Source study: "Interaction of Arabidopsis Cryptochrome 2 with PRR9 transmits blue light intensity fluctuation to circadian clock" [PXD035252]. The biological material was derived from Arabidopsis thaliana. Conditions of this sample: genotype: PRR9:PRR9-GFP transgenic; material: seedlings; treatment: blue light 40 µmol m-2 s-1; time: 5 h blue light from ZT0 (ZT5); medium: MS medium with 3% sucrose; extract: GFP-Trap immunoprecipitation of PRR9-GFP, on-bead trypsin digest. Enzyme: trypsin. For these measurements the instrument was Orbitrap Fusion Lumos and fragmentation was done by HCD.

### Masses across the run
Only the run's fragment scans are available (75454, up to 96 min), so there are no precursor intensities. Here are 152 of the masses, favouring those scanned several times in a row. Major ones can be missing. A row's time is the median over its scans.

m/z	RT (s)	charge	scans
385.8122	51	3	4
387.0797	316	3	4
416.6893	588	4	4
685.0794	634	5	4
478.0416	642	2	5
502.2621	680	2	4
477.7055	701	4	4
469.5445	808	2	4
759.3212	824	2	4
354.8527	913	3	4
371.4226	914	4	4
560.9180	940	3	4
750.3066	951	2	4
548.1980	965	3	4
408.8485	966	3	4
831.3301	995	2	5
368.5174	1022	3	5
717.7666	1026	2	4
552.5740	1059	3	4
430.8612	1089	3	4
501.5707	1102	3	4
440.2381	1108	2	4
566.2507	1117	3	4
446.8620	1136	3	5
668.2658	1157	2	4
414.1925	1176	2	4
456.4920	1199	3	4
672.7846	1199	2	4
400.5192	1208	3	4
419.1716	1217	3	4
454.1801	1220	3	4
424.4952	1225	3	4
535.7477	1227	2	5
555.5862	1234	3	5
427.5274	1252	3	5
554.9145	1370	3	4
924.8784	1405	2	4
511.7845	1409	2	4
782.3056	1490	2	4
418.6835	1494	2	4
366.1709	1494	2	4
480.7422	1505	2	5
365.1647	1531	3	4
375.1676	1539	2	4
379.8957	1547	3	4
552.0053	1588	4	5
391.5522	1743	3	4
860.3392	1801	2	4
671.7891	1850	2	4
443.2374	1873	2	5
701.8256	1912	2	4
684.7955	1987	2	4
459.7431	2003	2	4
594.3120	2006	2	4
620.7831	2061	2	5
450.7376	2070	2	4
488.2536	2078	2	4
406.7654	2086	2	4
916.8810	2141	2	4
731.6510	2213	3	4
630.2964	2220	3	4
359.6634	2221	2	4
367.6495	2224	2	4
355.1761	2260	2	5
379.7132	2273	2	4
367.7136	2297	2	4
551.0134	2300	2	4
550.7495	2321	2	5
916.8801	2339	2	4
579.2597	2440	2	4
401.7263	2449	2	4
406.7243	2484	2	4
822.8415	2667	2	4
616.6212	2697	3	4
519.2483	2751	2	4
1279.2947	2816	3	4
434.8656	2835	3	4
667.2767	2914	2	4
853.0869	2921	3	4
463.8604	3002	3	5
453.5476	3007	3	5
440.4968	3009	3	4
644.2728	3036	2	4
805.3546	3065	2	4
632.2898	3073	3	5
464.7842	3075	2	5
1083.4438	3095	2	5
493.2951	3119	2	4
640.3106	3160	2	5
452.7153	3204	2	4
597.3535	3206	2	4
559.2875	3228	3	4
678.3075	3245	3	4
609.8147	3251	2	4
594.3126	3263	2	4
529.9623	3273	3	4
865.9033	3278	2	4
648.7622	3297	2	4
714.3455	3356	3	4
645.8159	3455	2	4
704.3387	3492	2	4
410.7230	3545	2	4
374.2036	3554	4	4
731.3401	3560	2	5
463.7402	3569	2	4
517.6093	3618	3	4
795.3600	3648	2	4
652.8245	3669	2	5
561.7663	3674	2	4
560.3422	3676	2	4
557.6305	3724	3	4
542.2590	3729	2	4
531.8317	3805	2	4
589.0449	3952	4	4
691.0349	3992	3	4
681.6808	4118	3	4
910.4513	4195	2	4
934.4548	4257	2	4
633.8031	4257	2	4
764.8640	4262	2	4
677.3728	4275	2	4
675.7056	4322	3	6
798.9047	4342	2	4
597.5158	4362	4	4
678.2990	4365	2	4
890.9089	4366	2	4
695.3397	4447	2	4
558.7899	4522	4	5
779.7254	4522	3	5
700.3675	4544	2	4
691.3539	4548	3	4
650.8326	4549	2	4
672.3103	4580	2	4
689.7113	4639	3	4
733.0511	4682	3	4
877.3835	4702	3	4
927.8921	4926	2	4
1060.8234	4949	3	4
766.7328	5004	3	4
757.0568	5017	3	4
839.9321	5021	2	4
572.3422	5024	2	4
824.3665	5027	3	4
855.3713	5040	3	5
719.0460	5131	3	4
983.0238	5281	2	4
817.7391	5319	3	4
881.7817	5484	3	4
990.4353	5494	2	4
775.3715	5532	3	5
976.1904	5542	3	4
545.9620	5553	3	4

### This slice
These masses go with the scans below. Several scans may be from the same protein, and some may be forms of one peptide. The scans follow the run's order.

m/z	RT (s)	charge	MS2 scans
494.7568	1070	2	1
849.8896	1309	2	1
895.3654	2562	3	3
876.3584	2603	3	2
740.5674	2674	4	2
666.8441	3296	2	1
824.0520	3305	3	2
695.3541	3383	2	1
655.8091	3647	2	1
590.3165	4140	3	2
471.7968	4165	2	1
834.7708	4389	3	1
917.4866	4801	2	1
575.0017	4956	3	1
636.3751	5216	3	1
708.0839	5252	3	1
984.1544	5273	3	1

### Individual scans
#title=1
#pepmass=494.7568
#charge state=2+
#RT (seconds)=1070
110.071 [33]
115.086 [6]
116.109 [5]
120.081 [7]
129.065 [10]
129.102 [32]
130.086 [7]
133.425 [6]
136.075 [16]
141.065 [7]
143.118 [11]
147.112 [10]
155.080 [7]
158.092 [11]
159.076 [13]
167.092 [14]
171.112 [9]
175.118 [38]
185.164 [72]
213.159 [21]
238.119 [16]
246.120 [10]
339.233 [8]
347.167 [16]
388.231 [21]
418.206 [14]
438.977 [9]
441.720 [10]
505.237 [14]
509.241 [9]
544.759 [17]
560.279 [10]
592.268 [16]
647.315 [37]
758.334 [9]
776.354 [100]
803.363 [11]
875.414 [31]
Peptide: IVESGDNVR (0.95)
Source protein: PUB 62/63 C-terminal domain-containing protein (Q9LT19)
Peak identities:
776.354	y7+
185.164	a2+
175.118	y1+
647.315	y6+
875.414	y8+
213.159	b2+
388.231	y3+
158.092	y1-NH3+
560.279	y5+
758.334	y7-H2O+

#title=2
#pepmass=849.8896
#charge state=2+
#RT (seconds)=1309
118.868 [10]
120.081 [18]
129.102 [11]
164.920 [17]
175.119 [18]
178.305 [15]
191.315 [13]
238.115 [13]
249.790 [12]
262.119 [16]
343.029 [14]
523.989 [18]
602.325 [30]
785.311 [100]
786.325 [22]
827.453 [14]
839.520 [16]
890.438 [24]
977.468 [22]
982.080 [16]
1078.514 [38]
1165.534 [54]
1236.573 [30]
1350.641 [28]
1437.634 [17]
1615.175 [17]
Peptide: FNSNASTSSSNPTTQR (0.99)
Source protein: Dual specificity protein kinase YAK1 homolog (YAK1, Q8RWH3)
Peak identities:
1165.534	y11+
1078.514	y10+
1236.573	y12+
602.325	y5+
1350.641	y13+
890.438	y8+
977.468	y9+
120.081	F immonium
175.119	y1+
1437.634	y14+
262.119	b2+

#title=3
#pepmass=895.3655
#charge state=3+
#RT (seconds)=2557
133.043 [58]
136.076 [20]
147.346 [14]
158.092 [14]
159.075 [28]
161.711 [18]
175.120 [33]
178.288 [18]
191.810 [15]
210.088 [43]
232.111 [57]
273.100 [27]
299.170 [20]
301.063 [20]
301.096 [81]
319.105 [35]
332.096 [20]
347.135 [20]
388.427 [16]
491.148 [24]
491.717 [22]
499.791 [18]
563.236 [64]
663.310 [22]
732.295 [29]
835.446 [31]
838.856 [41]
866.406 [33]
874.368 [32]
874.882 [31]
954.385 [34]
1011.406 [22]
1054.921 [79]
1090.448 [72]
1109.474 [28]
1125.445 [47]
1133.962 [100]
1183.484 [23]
Peptide: GTC(+57.02)VSASNC(+57.02)ANVC(+57.02)H(+57.02)NEGFVGGNC(+57.02)R (0.90)
Source protein: Defensin-like protein 2 (PDF2.2, Q39182)
Peak identities:
1133.962	y20++
301.096	b3-H2O+
1054.921	y18++
1090.448	y19++
563.236	y5+
133.043	C(cam) immonium
1125.445	y20-NH3++
838.856	y14++
319.105	b3+
954.385	y16++
866.406	y8+
175.120	y1+
874.368	y15++
732.295	y12++
1109.474	y10+
159.075	b2+
1183.484	y21++
1011.406	y17++
347.135	internal-C(+57.02)VS
158.092	y1-NH3+

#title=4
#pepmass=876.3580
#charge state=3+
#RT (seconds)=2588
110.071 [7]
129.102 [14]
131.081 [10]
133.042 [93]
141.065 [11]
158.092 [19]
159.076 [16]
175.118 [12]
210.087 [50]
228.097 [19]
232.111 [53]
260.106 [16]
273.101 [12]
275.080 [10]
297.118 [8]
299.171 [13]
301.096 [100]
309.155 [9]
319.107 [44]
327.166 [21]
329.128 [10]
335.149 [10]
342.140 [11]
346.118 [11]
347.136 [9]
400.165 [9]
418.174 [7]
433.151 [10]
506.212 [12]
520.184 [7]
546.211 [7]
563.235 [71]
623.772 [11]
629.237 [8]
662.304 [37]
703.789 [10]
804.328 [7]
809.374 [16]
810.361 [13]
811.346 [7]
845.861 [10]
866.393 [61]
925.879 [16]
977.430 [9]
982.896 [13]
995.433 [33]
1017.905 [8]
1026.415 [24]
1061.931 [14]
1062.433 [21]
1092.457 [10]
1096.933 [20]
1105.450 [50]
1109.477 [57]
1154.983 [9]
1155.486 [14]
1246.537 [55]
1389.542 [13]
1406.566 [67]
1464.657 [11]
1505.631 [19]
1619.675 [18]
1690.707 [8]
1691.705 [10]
Compared with scan 3, the neutral mass is about 57.02 Da lighter. Shared peaks include scan 3's b2+, b3+, y1+, y5+, y8+ and y10+. Moved by the same mass, divided by the ion's charge: that scan's y12++ to 703.789, y15++ to 845.861, y16++ to 925.879, y17++ to 982.896, y18++ to 1026.415.
Peptide: GTC(+57.02)VSASNC(+57.02)ANVC(+57.02)HNEGFVGGNC(+57.02)R (0.99)
Source protein: Defensin-like protein 2 (PDF2.2, Q39182)
Peak identities:
301.096	b3-H2O+
133.042	C(cam) immonium
563.235	y5+
1406.566	y12+
866.393	y8+
1109.477	y10+
1246.537	y11+
232.111	internal-C(+57.02)V-CO
1105.450	y20++
319.107	b3+
662.304	y6+
995.433	y9+
1026.415	y18++
1062.433	y19++ M+1
1096.933	y20-NH3++
158.092	y1-NH3+
1505.631	y13+
1619.675	y14+
159.076	b2+
925.879	y16++
809.374	y7+
260.106	internal-C(+57.02)V
1155.486	y21++ M+1
1061.931	y19++
982.896	y17++
1389.542	y12-NH3+
175.118	y1+
506.212	y4+
141.065	b2-H2O+
346.118	internal-NC(+57.02)A
623.772	y11++
131.081	a2+
1691.705	y15+ M+1
275.080	internal-NC(+57.02)
845.861	y15++
329.128	internal-C(+57.02)VS-H2O
703.789	y12++
335.149	y2+
1092.457	y10-NH3+
433.151	internal-ASNC(+57.02)
347.136	internal-C(+57.02)VS
400.165	b4-H2O+
1154.983	y21++
977.430	y9-H2O+
1017.905	y18-NH3++
1690.707	y15+
546.211	y5-NH3+
110.071	H immonium
418.174	b4+

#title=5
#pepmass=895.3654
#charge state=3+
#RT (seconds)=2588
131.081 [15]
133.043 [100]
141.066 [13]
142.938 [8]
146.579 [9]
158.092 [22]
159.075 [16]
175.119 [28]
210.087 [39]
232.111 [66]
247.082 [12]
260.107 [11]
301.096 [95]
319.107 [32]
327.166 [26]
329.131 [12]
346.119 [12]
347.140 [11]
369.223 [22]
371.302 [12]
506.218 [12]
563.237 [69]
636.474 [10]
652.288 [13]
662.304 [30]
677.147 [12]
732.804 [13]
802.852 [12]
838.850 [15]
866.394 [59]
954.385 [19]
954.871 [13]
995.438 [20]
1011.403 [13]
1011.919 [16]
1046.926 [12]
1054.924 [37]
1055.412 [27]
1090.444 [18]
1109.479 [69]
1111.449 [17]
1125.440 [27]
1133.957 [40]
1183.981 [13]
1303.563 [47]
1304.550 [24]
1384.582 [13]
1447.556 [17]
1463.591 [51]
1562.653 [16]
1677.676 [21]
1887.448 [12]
Same precursor as scan 3. The peaks in common include that scan's y8+, y10+, y14++, y16++, y17++, y18++, y19++ and y20++.
Peptide: GTC(+57.02)VSASNC(+57.02)ANVC(+57.02)H(+57.02)NEGFVGGNC(+57.02)R (0.90)
Source protein: Defensin-like protein 2 (PDF2.2, Q39182)
Peak identities:
133.043	C(cam) immonium
301.096	b3-H2O+
1109.479	y10+
563.237	y5+
232.111	internal-C(+57.02)V-CO
866.394	y8+
1463.591	y12+
1303.563	y11+
1133.957	y20++
1054.924	y18++
319.107	b3+
662.304	y6+
175.119	y1+
1125.440	y20-NH3++
158.092	y1-NH3+
995.438	y9+
954.385	y16++
1090.444	y19++
159.075	b2+
1562.653	y13+
131.081	a2+
838.850	y14++
652.288	y11++
141.066	b2-H2O+
1011.403	y17++
506.218	y4+
346.119	internal-NC(+57.02)A
260.107	internal-C(+57.02)V
347.140	internal-C(+57.02)VS

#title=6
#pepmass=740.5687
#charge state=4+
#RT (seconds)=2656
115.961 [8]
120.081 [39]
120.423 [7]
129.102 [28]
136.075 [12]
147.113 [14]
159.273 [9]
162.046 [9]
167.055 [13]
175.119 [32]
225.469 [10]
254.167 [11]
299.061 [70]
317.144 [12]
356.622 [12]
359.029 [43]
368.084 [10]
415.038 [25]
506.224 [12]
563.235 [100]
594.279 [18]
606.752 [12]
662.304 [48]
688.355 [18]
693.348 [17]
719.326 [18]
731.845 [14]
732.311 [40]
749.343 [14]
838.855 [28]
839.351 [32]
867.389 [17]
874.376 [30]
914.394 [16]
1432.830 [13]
Peptide: FKGTC(+57.02)VSASNC(+57.02)ANVC(+57.02)H(+57.02)NEGFVGGNC(+57.02)R (0.30) or FKGTC(+57.02)VSASNC(+57.02)ANVC(+57.02)HNE(+57.02)GFVGGNC(+57.02)R (0.05)
Source protein: Defensin-like protein 2 (PDF2.2, Q39182), if the peptide is right
Peak identities for the leading candidate:
563.235	y5+
662.304	y6+
732.311	y12++
120.081	F immonium
175.119	y1+
839.351	y14++ M+1
874.376	y15++
838.855	y14++
594.279	b5+
693.348	b6+
506.224	y4+
606.752	b11++

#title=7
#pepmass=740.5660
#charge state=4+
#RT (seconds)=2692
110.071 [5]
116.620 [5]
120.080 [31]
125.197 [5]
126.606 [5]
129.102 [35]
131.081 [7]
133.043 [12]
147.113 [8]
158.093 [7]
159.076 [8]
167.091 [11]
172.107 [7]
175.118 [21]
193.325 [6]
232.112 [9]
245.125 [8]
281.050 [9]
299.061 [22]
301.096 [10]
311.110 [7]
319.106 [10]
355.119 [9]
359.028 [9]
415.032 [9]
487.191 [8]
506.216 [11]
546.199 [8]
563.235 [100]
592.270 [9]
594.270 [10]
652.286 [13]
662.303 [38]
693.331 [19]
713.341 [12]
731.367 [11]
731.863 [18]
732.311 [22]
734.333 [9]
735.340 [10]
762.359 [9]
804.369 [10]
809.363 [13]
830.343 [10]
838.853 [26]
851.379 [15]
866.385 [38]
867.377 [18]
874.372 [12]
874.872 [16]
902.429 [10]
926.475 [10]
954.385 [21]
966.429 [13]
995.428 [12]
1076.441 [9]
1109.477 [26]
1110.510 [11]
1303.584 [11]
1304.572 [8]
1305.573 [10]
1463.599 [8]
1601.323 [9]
Compared with scan 3, the neutral mass is about 275.16 Da heavier. The peaks in common include that scan's y1+, y5+, y8+, y10+, y12++, y14++, y15++ and y16++. Moved by the same mass: scan 3's b3+ to 594.270 (b5+ here).
Peptide: FKGTC(+57.02)VSASNC(+57.02)ANVC(+57.02)H(+57.02)NEGFVGGNC(+57.02)R (0.90)
Source protein: Defensin-like protein 2 (PDF2.2, Q39182)
Peak identities:
563.235	y5+
662.303	y6+
866.385	y8+
120.080	F immonium
1109.477	y10+
838.853	y14++
732.311	y12++
175.118	y1+
954.385	y16++
693.331	b6+
874.872	y15++ M+1
652.286	y11++
809.363	y7+
995.428	y9+
133.043	C(cam) immonium
874.372	y15++
506.216	y4+
1303.584	y11+
594.270	b5+
301.096	internal-GTC(+57.02)-H2O
830.343	y14-NH3++
319.106	internal-GTC(+57.02)
762.359	b7-H2O+
355.119	internal-C(+57.02)H(+57.02)
1463.599	y12+
159.076	internal-GT
546.199	y5-NH3+
158.093	y1-NH3+
131.081	internal-GT-CO
110.071	H immonium

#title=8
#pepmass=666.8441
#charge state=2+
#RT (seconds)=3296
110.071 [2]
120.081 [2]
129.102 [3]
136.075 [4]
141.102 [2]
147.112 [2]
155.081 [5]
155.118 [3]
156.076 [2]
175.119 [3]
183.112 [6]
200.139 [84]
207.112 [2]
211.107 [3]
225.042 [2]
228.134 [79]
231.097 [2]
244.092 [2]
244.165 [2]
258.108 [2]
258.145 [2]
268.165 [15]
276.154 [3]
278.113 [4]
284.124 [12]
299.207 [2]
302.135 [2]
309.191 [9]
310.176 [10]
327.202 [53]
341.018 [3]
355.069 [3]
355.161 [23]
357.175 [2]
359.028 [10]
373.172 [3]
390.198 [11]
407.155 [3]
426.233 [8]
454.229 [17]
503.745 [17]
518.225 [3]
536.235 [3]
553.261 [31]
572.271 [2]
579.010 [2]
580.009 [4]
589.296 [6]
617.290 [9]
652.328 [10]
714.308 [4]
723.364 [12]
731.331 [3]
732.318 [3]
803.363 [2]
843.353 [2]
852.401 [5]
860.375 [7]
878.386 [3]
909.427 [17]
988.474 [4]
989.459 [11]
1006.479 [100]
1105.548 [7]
Peptide: NLVPGEAVYNEK (0.99)
Source protein: rRNA 2'-O-methyltransferase fibrillarin 1 (FIB1, Q9FEF8) (or a close relative)
Peak identities:
1006.479	y9+
200.139	a2+
228.134	b2+
327.202	b3+
553.261	y4+
355.161	internal-PGEA
454.229	internal-PGEAV
503.745	y9++
909.427	y8+
284.124	internal-PGE
723.364	y6+
390.198	y3+
989.459	y9-NH3+
652.328	y5+
310.176	b3-NH3+
617.290	internal-PGEAVY
309.191	b3-H2O+
1105.548	y10+
852.401	y7+
155.081	internal-PG
988.474	y9-H2O+
278.113	internal-YN
136.075	Y immonium
536.235	y4-NH3+
129.102	y1-H2O+
211.107	b2-NH3+
373.172	y3-NH3+
276.154	y2+
407.155	internal-YNE
299.207	a3+
147.112	y1+
258.108	internal-GEA
244.092	internal-NE
258.145	y2-H2O+
357.175	internal-GEAV

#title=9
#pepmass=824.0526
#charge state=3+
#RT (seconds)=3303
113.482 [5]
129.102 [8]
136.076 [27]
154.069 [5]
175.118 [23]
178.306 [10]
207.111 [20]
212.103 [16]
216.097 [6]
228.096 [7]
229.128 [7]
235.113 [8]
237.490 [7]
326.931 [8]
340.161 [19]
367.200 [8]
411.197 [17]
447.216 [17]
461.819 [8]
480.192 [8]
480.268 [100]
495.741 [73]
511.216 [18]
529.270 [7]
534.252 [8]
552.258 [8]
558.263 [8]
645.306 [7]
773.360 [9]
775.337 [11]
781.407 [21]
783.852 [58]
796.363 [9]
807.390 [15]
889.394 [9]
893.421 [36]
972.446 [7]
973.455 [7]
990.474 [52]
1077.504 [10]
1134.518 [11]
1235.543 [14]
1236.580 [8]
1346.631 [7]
Peptide: YAPNQAFSQVETGSPPSNDPHAR (0.90)
Source protein: Dual specificity protein kinase YAK1 homolog (YAK1, Q8RWH3)
Peak identities:
480.268	y4+
495.741	y9++
990.474	y9+
893.421	y8+
136.076	Y immonium
175.118	y1+
207.111	a2+
340.161	internal-PNQ
511.216	internal-PPSND
411.197	internal-APNQ
447.216	y8++
212.103	internal-PN
775.337	b7-NH3+
1134.518	y11+
1077.504	y10+
796.363	y7+
558.263	internal-PNQAF
973.455	y9-NH3+
972.446	y9-H2O+
645.306	b6+
229.128	y2-NH3+
216.097	internal-SQ

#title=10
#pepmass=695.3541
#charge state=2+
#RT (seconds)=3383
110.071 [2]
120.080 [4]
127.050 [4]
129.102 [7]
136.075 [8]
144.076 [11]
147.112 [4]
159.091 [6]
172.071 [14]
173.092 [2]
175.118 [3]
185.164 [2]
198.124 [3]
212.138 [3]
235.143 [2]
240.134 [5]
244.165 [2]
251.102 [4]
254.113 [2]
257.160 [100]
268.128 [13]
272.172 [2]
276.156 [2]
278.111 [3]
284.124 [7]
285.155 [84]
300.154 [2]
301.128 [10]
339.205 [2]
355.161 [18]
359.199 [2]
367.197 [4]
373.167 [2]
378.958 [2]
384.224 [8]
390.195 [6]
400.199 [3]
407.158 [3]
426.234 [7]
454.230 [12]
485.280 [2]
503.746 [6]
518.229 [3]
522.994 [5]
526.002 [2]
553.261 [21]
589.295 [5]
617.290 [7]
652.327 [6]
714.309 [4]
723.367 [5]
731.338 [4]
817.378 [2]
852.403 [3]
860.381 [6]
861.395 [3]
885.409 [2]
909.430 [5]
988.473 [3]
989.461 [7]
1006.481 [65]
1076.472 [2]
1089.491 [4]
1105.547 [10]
Relative to scan 8, the neutral mass is about 57.02 Da heavier. The peaks in common include that scan's y4+, y5+, y6+, y7+, y8+, y9+, y9++ and y10+. Shifted by that mass: that scan's b2+ to 285.155, b3+ to 384.224.
Peptide: (+57.02)-NLVPGEAVYNEK (0.80)
Source protein: rRNA 2'-O-methyltransferase fibrillarin 1 (FIB1, Q9FEF8) (or a close relative), if the peptide is right
Peak identities:
257.160	a2+
285.155	b2+
1006.481	y9+
553.261	y4+
355.161	internal-PGEA
172.071	b1+
268.128	b2-NH3+
454.230	internal-PGEAV
144.076	a1+
1105.547	y10+
136.075	Y immonium
384.224	b3+
129.102	y1-H2O+
617.290	internal-PGEAVY
284.124	internal-PGE
989.461	y9-NH3+
390.195	y3+
652.327	y5+
503.746	y9++
909.430	y8+
723.367	y6+
367.197	b3-NH3+
147.112	y1+
278.111	internal-YN
852.403	y7+
988.473	y9-H2O+
407.158	internal-YNE
300.154	internal-EAV
373.167	y3-NH3+
276.156	y2+

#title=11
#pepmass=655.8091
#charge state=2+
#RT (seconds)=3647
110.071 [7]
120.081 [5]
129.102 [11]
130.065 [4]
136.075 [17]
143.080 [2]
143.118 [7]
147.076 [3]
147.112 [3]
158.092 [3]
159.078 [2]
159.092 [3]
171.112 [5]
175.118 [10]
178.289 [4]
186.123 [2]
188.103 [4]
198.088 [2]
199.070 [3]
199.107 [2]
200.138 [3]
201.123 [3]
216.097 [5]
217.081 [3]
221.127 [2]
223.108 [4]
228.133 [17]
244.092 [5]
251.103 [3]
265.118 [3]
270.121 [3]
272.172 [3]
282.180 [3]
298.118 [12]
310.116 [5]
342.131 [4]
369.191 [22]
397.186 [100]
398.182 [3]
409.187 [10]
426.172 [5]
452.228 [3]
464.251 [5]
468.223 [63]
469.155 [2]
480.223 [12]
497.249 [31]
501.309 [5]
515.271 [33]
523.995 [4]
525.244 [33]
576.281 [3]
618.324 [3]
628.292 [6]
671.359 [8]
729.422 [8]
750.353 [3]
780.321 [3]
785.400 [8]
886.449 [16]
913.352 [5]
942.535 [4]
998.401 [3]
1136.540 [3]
Peptide: SSSYTNGVPWGR (0.90)
Source protein: Dual specificity protein kinase YAK1 homolog (YAK1, Q8RWH3)
Peak identities:
515.271	y4+
136.075	Y immonium
886.449	y8+
175.118	y1+
785.400	y7+
671.359	y6+
244.092	b3-H2O+
158.092	y1-NH3+
147.076	a2+
1136.540	y10+
159.092	W immonium
Probably co-isolated: DTSHIDEDLGGVDITKPR, 3+, precursor 656.66. Ions: b2+ 217.081, y2+ 272.172, y4+ 501.309, y6+ 729.422, b8+ 913.352, y9+ 942.535

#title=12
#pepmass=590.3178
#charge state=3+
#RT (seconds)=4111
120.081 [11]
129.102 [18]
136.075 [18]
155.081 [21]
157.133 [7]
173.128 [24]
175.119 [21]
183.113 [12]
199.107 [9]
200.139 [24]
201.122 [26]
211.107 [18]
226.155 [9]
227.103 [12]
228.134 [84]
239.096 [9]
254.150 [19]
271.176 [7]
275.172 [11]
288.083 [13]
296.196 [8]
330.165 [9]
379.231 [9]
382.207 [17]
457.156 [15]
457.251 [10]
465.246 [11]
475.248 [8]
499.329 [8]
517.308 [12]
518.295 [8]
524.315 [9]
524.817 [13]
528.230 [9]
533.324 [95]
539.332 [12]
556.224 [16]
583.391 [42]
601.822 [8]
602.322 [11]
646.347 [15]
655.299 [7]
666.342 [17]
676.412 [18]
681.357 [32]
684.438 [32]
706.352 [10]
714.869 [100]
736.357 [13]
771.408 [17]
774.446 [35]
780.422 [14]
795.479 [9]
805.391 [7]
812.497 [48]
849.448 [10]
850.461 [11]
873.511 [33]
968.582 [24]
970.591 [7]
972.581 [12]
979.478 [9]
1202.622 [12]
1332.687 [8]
Peptide: INLPEDDVVKETQIR (0.99)
Source protein: Dual specificity protein kinase YAK1 homolog (YAK1, Q8RWH3)
Peak identities:
714.869	y12++
228.134	b2+
774.446	y6+
873.511	y7+
200.139	a2+
175.119	y1+
211.107	b2-NH3+
666.342	y11++
771.408	y13++
556.224	internal-PEDDV
457.156	internal-PEDD
646.347	y5+
517.308	y4+
972.581	y8+
602.322	y10++ M+1
706.352	y12-NH3++
601.822	y10++
271.176	y2-NH3+

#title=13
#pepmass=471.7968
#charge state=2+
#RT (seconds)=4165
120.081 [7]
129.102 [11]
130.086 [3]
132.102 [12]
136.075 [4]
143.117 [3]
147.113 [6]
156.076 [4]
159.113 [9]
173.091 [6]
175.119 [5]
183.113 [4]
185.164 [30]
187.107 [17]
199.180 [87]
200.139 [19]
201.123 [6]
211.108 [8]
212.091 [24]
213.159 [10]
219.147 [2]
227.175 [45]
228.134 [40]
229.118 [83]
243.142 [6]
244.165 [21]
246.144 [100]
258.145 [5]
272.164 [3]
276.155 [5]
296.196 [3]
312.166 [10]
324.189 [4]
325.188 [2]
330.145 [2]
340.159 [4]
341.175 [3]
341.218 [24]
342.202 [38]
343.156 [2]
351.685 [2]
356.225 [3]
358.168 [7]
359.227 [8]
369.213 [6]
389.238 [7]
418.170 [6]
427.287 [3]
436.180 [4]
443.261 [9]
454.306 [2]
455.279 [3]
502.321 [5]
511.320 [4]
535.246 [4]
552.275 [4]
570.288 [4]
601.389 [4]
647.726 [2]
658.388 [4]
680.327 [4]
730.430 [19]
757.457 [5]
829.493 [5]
Peptide: LVEVLLEK (0.99)
Source protein: ATP-dependent zinc metalloprotease FTSH 2, chloroplastic (FTSH2, O80860)
Peak identities:
342.202	b3+
185.164	a2+
730.430	y6+
129.102	y1-H2O+
213.159	b2+
389.238	y3+
147.113	y1+
502.321	y4+
258.145	y2-H2O+
276.155	y2+
829.493	y7+
324.189	b3-H2O+
601.389	y5+
130.086	y1-NH3+

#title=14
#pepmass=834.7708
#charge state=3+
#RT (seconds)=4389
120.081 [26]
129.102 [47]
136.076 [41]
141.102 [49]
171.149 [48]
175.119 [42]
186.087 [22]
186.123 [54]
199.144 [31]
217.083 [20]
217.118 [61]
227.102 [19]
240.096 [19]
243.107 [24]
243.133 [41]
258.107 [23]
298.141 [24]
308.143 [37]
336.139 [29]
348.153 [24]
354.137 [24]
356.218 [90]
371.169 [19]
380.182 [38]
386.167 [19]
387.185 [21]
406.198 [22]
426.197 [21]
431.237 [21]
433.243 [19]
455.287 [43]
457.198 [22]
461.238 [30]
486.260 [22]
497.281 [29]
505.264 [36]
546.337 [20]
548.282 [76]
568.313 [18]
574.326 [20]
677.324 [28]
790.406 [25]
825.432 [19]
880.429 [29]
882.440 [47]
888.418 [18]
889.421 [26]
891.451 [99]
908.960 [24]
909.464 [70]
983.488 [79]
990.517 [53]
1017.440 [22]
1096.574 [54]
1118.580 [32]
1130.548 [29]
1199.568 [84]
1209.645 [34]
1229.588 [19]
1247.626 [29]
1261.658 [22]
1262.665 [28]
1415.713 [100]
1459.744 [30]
Peptide: (+57.02)-KLQQEQFKPAEQVTLEPFER (0.65) or KLQQE(+57.02)QFKPAEQVTLEPFER (0.05)
Source protein: rRNA 2'-O-methyltransferase fibrillarin 1 (FIB1, Q9FEF8) (or a close relative), if the peptide is right
Peak identities for the leading candidate:
1415.713	y12+
891.451	y7+
548.282	y4+
186.123	b1+
990.517	y8+
141.102	b2-H2O++
175.119	y1+
1118.580	y9+
1247.626	y10+
677.324	y5+
120.081	F immonium
790.406	y6+
298.141	internal-PAE
426.197	internal-PAEQ
386.167	internal-QQE

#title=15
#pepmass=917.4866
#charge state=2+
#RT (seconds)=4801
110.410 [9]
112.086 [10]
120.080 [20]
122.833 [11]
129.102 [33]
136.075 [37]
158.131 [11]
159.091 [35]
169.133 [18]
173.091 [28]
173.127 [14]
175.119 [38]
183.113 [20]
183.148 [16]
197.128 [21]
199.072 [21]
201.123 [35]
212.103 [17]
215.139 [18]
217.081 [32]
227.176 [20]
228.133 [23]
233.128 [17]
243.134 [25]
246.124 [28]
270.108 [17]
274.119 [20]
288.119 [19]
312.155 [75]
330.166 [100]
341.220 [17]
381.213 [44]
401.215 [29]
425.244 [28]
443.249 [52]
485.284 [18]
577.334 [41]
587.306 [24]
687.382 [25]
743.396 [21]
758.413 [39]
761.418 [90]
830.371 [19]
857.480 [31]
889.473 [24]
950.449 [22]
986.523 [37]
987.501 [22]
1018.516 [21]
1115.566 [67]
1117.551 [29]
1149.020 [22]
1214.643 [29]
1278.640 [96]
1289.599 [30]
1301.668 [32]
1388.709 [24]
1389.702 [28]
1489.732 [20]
Peptide: LSEILPYEGAPSPVYAK (0.99)
Source protein: PUB 62/63 C-terminal domain-containing protein (Q9LT19)
Peak identities:
330.166	b3+
1278.640	y12+
761.418	y7+
312.155	b3-H2O+
443.249	b4+
381.213	y3+
577.334	y5+
136.075	Y immonium
201.123	b2+
129.102	y1-H2O+
425.244	b4-H2O+
889.473	y9+
1018.516	y10+
183.113	b2-H2O+
173.127	a2+

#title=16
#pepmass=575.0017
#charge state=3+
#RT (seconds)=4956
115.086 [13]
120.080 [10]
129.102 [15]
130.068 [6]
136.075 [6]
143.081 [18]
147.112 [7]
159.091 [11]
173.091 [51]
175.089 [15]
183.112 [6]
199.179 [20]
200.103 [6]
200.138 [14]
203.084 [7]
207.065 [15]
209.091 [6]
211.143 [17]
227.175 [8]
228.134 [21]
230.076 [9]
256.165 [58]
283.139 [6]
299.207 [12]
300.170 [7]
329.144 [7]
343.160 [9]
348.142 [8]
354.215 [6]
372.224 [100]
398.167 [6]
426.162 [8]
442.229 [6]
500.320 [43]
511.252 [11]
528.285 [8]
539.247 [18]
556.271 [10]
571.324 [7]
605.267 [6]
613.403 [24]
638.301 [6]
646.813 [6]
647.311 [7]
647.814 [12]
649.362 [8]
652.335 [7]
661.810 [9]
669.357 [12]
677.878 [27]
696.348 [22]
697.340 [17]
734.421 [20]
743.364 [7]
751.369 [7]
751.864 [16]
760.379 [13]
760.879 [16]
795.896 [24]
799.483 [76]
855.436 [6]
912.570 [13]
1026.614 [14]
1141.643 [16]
Peptide: AAILGGVDNIWIKPGAK (0.99)
Source protein: rRNA 2'-O-methyltransferase fibrillarin 1 (FIB1, Q9FEF8) (or a close relative)
Peak identities:
372.224	y4+
799.483	y7+
256.165	b3+
500.320	y5+
677.878	y13++
613.403	y6+
228.134	internal-NI
199.179	internal-IL-CO
734.421	y14++
143.081	b2+
1141.643	y10+
129.102	y1-H2O+
1026.614	y9+
200.138	y2-H2O+
115.086	a2+
912.570	y8+
669.357	y13-NH3++
159.091	W immonium
343.160	internal-DNI
230.076	internal-DN
649.362	y12++
227.175	internal-IL
329.144	internal-VDN
571.324	y10++
147.112	y1+
300.170	internal-IW
354.215	y4-H2O+
442.229	internal-VDNI

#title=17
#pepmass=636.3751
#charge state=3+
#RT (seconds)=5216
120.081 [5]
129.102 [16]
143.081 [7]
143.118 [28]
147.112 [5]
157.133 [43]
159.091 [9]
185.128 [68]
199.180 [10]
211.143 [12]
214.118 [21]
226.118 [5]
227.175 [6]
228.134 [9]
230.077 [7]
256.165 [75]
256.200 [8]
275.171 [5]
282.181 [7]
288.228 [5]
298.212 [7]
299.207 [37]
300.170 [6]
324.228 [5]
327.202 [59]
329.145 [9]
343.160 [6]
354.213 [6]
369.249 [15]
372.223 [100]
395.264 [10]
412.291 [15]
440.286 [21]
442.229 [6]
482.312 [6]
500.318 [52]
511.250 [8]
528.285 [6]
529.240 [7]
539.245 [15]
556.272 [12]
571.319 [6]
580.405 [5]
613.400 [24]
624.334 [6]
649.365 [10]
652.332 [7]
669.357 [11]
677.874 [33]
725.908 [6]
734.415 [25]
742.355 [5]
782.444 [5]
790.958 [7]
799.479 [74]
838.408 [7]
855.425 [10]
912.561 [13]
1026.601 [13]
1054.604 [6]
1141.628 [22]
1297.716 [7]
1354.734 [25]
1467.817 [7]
Against scan 16, the neutral mass is about 184.12 Da heavier. Shared peaks include that scan's y7+, y8+, y9+, y10+, y10++, y12++, y13++ and y14++. Shifted by that mass: that scan's b2+ to 327.202 (b4+ here), b3+ to 440.286 (b5+ here).
Peptide: LAAAILGGVDNIWIKPGAK (0.99)
Source protein: rRNA 2'-O-methyltransferase fibrillarin 1 (FIB1, Q9FEF8) (or a close relative)
Peak identities:
372.223	y4+
256.165	b3+
799.479	y7+
185.128	b2+
327.202	b4+
500.318	y5+
157.133	a2+
299.207	a4+
677.874	y13++
1354.734	y13+
734.415	y14++
613.400	y6+
1141.628	y10+
214.118	internal-AAA
440.286	b5+
129.102	y1-H2O+
369.249	internal-AAIL
412.291	a5+
1026.601	y9+
912.561	y8+
669.357	y13-NH3++
649.365	y12++
199.180	internal-IL-CO
228.134	internal-NI
329.145	internal-VDN
159.091	W immonium
790.958	y15++
143.081	internal-AA
230.077	internal-DN
1467.817	y14+
529.240	internal-DNIW
1297.716	y12+
298.212	internal-AIL
571.319	y10++
227.175	internal-IL
725.908	y14-NH3++
343.160	internal-DNI
442.229	internal-VDNI
354.213	y4-H2O+
300.170	internal-IW
275.171	y3+
782.444	y7-NH3+
226.118	internal-PGA
147.112	y1+

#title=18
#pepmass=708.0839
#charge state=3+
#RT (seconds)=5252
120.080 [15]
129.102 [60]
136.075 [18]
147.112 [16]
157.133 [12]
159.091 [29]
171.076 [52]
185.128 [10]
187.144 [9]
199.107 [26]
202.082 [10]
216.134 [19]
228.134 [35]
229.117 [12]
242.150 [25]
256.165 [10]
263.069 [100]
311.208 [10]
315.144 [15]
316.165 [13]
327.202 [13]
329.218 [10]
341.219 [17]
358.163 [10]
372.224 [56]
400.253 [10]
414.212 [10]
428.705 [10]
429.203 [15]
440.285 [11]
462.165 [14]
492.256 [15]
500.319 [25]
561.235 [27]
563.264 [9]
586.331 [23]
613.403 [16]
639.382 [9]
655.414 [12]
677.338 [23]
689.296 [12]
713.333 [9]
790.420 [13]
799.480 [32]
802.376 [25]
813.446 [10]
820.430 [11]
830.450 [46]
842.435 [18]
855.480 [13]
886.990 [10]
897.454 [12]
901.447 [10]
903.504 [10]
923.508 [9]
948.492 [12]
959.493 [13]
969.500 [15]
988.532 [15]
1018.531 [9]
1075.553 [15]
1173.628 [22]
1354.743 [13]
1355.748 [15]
Against scan 17, this peptide measures about 215.13 Da heavier. The peaks in common include scan 17's y1+, y4+, y5+, y6+, y7+ and y13+. Shifted by that mass: scan 17's b2+ to 400.253 (b4+ here), b5+ to 655.414 (b7+ here).
Peptide: SKLAAAILGGVDNIWIKPGAK (0.99)
Source protein: rRNA 2'-O-methyltransferase fibrillarin 1 (FIB1, Q9FEF8) (or a close relative)
Peak identities:
129.102	y1-H2O+
372.224	y4+
228.134	internal-LGG
799.480	y7+
159.091	W immonium
199.107	b2-NH3+
242.150	y5-NH3++
500.319	y5+
216.134	b2+
341.219	internal-ILGG
147.112	y1+
613.403	y6+
1355.748	y13+ M+1
1354.743	y13+
327.202	internal-LAAA
655.414	b7+
311.208	b3-H2O+
329.218	b3+
414.212	internal-NIW
256.165	internal-LAA
400.253	b4+

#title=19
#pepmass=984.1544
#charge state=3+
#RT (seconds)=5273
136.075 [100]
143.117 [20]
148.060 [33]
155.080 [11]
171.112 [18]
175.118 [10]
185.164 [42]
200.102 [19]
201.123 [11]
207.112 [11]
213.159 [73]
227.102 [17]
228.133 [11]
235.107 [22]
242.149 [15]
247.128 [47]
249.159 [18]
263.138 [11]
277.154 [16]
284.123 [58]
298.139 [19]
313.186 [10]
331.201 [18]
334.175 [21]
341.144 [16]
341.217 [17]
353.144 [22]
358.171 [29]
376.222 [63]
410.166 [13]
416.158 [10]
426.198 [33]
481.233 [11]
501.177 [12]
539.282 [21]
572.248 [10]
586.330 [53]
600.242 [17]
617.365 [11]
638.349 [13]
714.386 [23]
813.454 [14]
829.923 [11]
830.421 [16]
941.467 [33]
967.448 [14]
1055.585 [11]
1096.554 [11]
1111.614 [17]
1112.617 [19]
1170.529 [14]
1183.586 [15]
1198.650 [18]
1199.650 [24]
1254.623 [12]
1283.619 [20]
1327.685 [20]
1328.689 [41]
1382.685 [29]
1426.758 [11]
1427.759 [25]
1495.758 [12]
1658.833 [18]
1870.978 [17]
Peptide: VLYLGAASGTTVSHVSDLVGPEGC(+57.02)VYAVE (0.90)
Source protein: rRNA 2'-O-methyltransferase fibrillarin 1 (FIB1, Q9FEF8) (or a close relative)
Peak identities:
136.075	Y immonium
213.159	b2+
376.222	b3+
284.123	internal-GPE
247.128	y2+
185.164	a2+
148.060	y1+
334.175	internal-YLG
200.102	internal-GAA
1658.833	b17+
1870.978	b19+
341.144	internal-GPEG
830.421	b17++ M+1
242.149	internal-LGA
481.233	y4+
829.923	b17++
617.365	b6+
313.186	internal-LGAA

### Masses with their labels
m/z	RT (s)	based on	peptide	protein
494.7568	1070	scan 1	IVESGDNVR	PUB 62/63 C-terminal domain-containing protein (Q9LT19)
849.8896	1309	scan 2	FNSNASTSSSNPTTQR	YAK1
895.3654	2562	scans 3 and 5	GTC(+57.02)VSASNC(+57.02)ANVC(+57.02)H(+57.02)NEGFVGGNC(+57.02)R	PDF2.2
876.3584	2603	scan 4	GTC(+57.02)VSASNC(+57.02)ANVC(+57.02)HNEGFVGGNC(+57.02)R	PDF2.2
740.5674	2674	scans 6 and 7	FKGTC(+57.02)VSASNC(+57.02)ANVC(+57.02)H(+57.02)NEGFVGGNC(+57.02)R	PDF2.2
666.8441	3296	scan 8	NLVPGEAVYNEK	FIB1 (or a close relative)
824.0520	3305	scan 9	YAPNQAFSQVETGSPPSNDPHAR	YAK1
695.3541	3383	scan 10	(+57.02)-NLVPGEAVYNEK (uncertain)	FIB1 (or a close relative), if the peptide is right
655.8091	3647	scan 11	SSSYTNGVPWGR	YAK1
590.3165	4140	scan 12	INLPEDDVVKETQIR	YAK1
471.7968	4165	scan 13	LVEVLLEK	FTSH2
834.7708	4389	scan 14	(+57.02)-KLQQEQFKPAEQVTLEPFER (uncertain)	FIB1 (or a close relative), if the peptide is right
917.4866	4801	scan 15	LSEILPYEGAPSPVYAK	PUB 62/63 C-terminal domain-containing protein (Q9LT19)
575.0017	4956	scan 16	AAILGGVDNIWIKPGAK	FIB1 (or a close relative)
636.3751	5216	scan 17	LAAAILGGVDNIWIKPGAK	FIB1 (or a close relative)
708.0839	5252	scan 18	SKLAAAILGGVDNIWIKPGAK	FIB1 (or a close relative)
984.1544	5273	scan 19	VLYLGAASGTTVSHVSDLVGPEGC(+57.02)VYAVE	FIB1 (or a close relative)

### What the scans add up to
- Scans 1 and 15: 2 peptides of PUB 62/63 C-terminal domain-containing protein (Q9LT19). These scans cover residues 65-81 and 529-537 of its 565 residues.
- Scans 2, 9, 11 and 12: 4 peptides of Dual specificity protein kinase YAK1 homolog (YAK1, Q8RWH3). These scans cover residues 420-434, 817-832, 834-856 and 922-933 of its 956 residues.
- Scans 3, 4, 5 and 7: 2 peptides of Defensin-like protein 2 (PDF2.2, Q39182). These scans cover residues 40-65 of its 77 residues. Scan 6 may belong here too.
- Scans 8, 16, 17, 18 and 19: 5 peptides of rRNA 2'-O-methyltransferase fibrillarin 1 (FIB1, Q9FEF8). These scans cover residues 93-104 and 126-175 of its 308 residues. Each could also come from a close relative. Scans 10 and 14 may belong here too.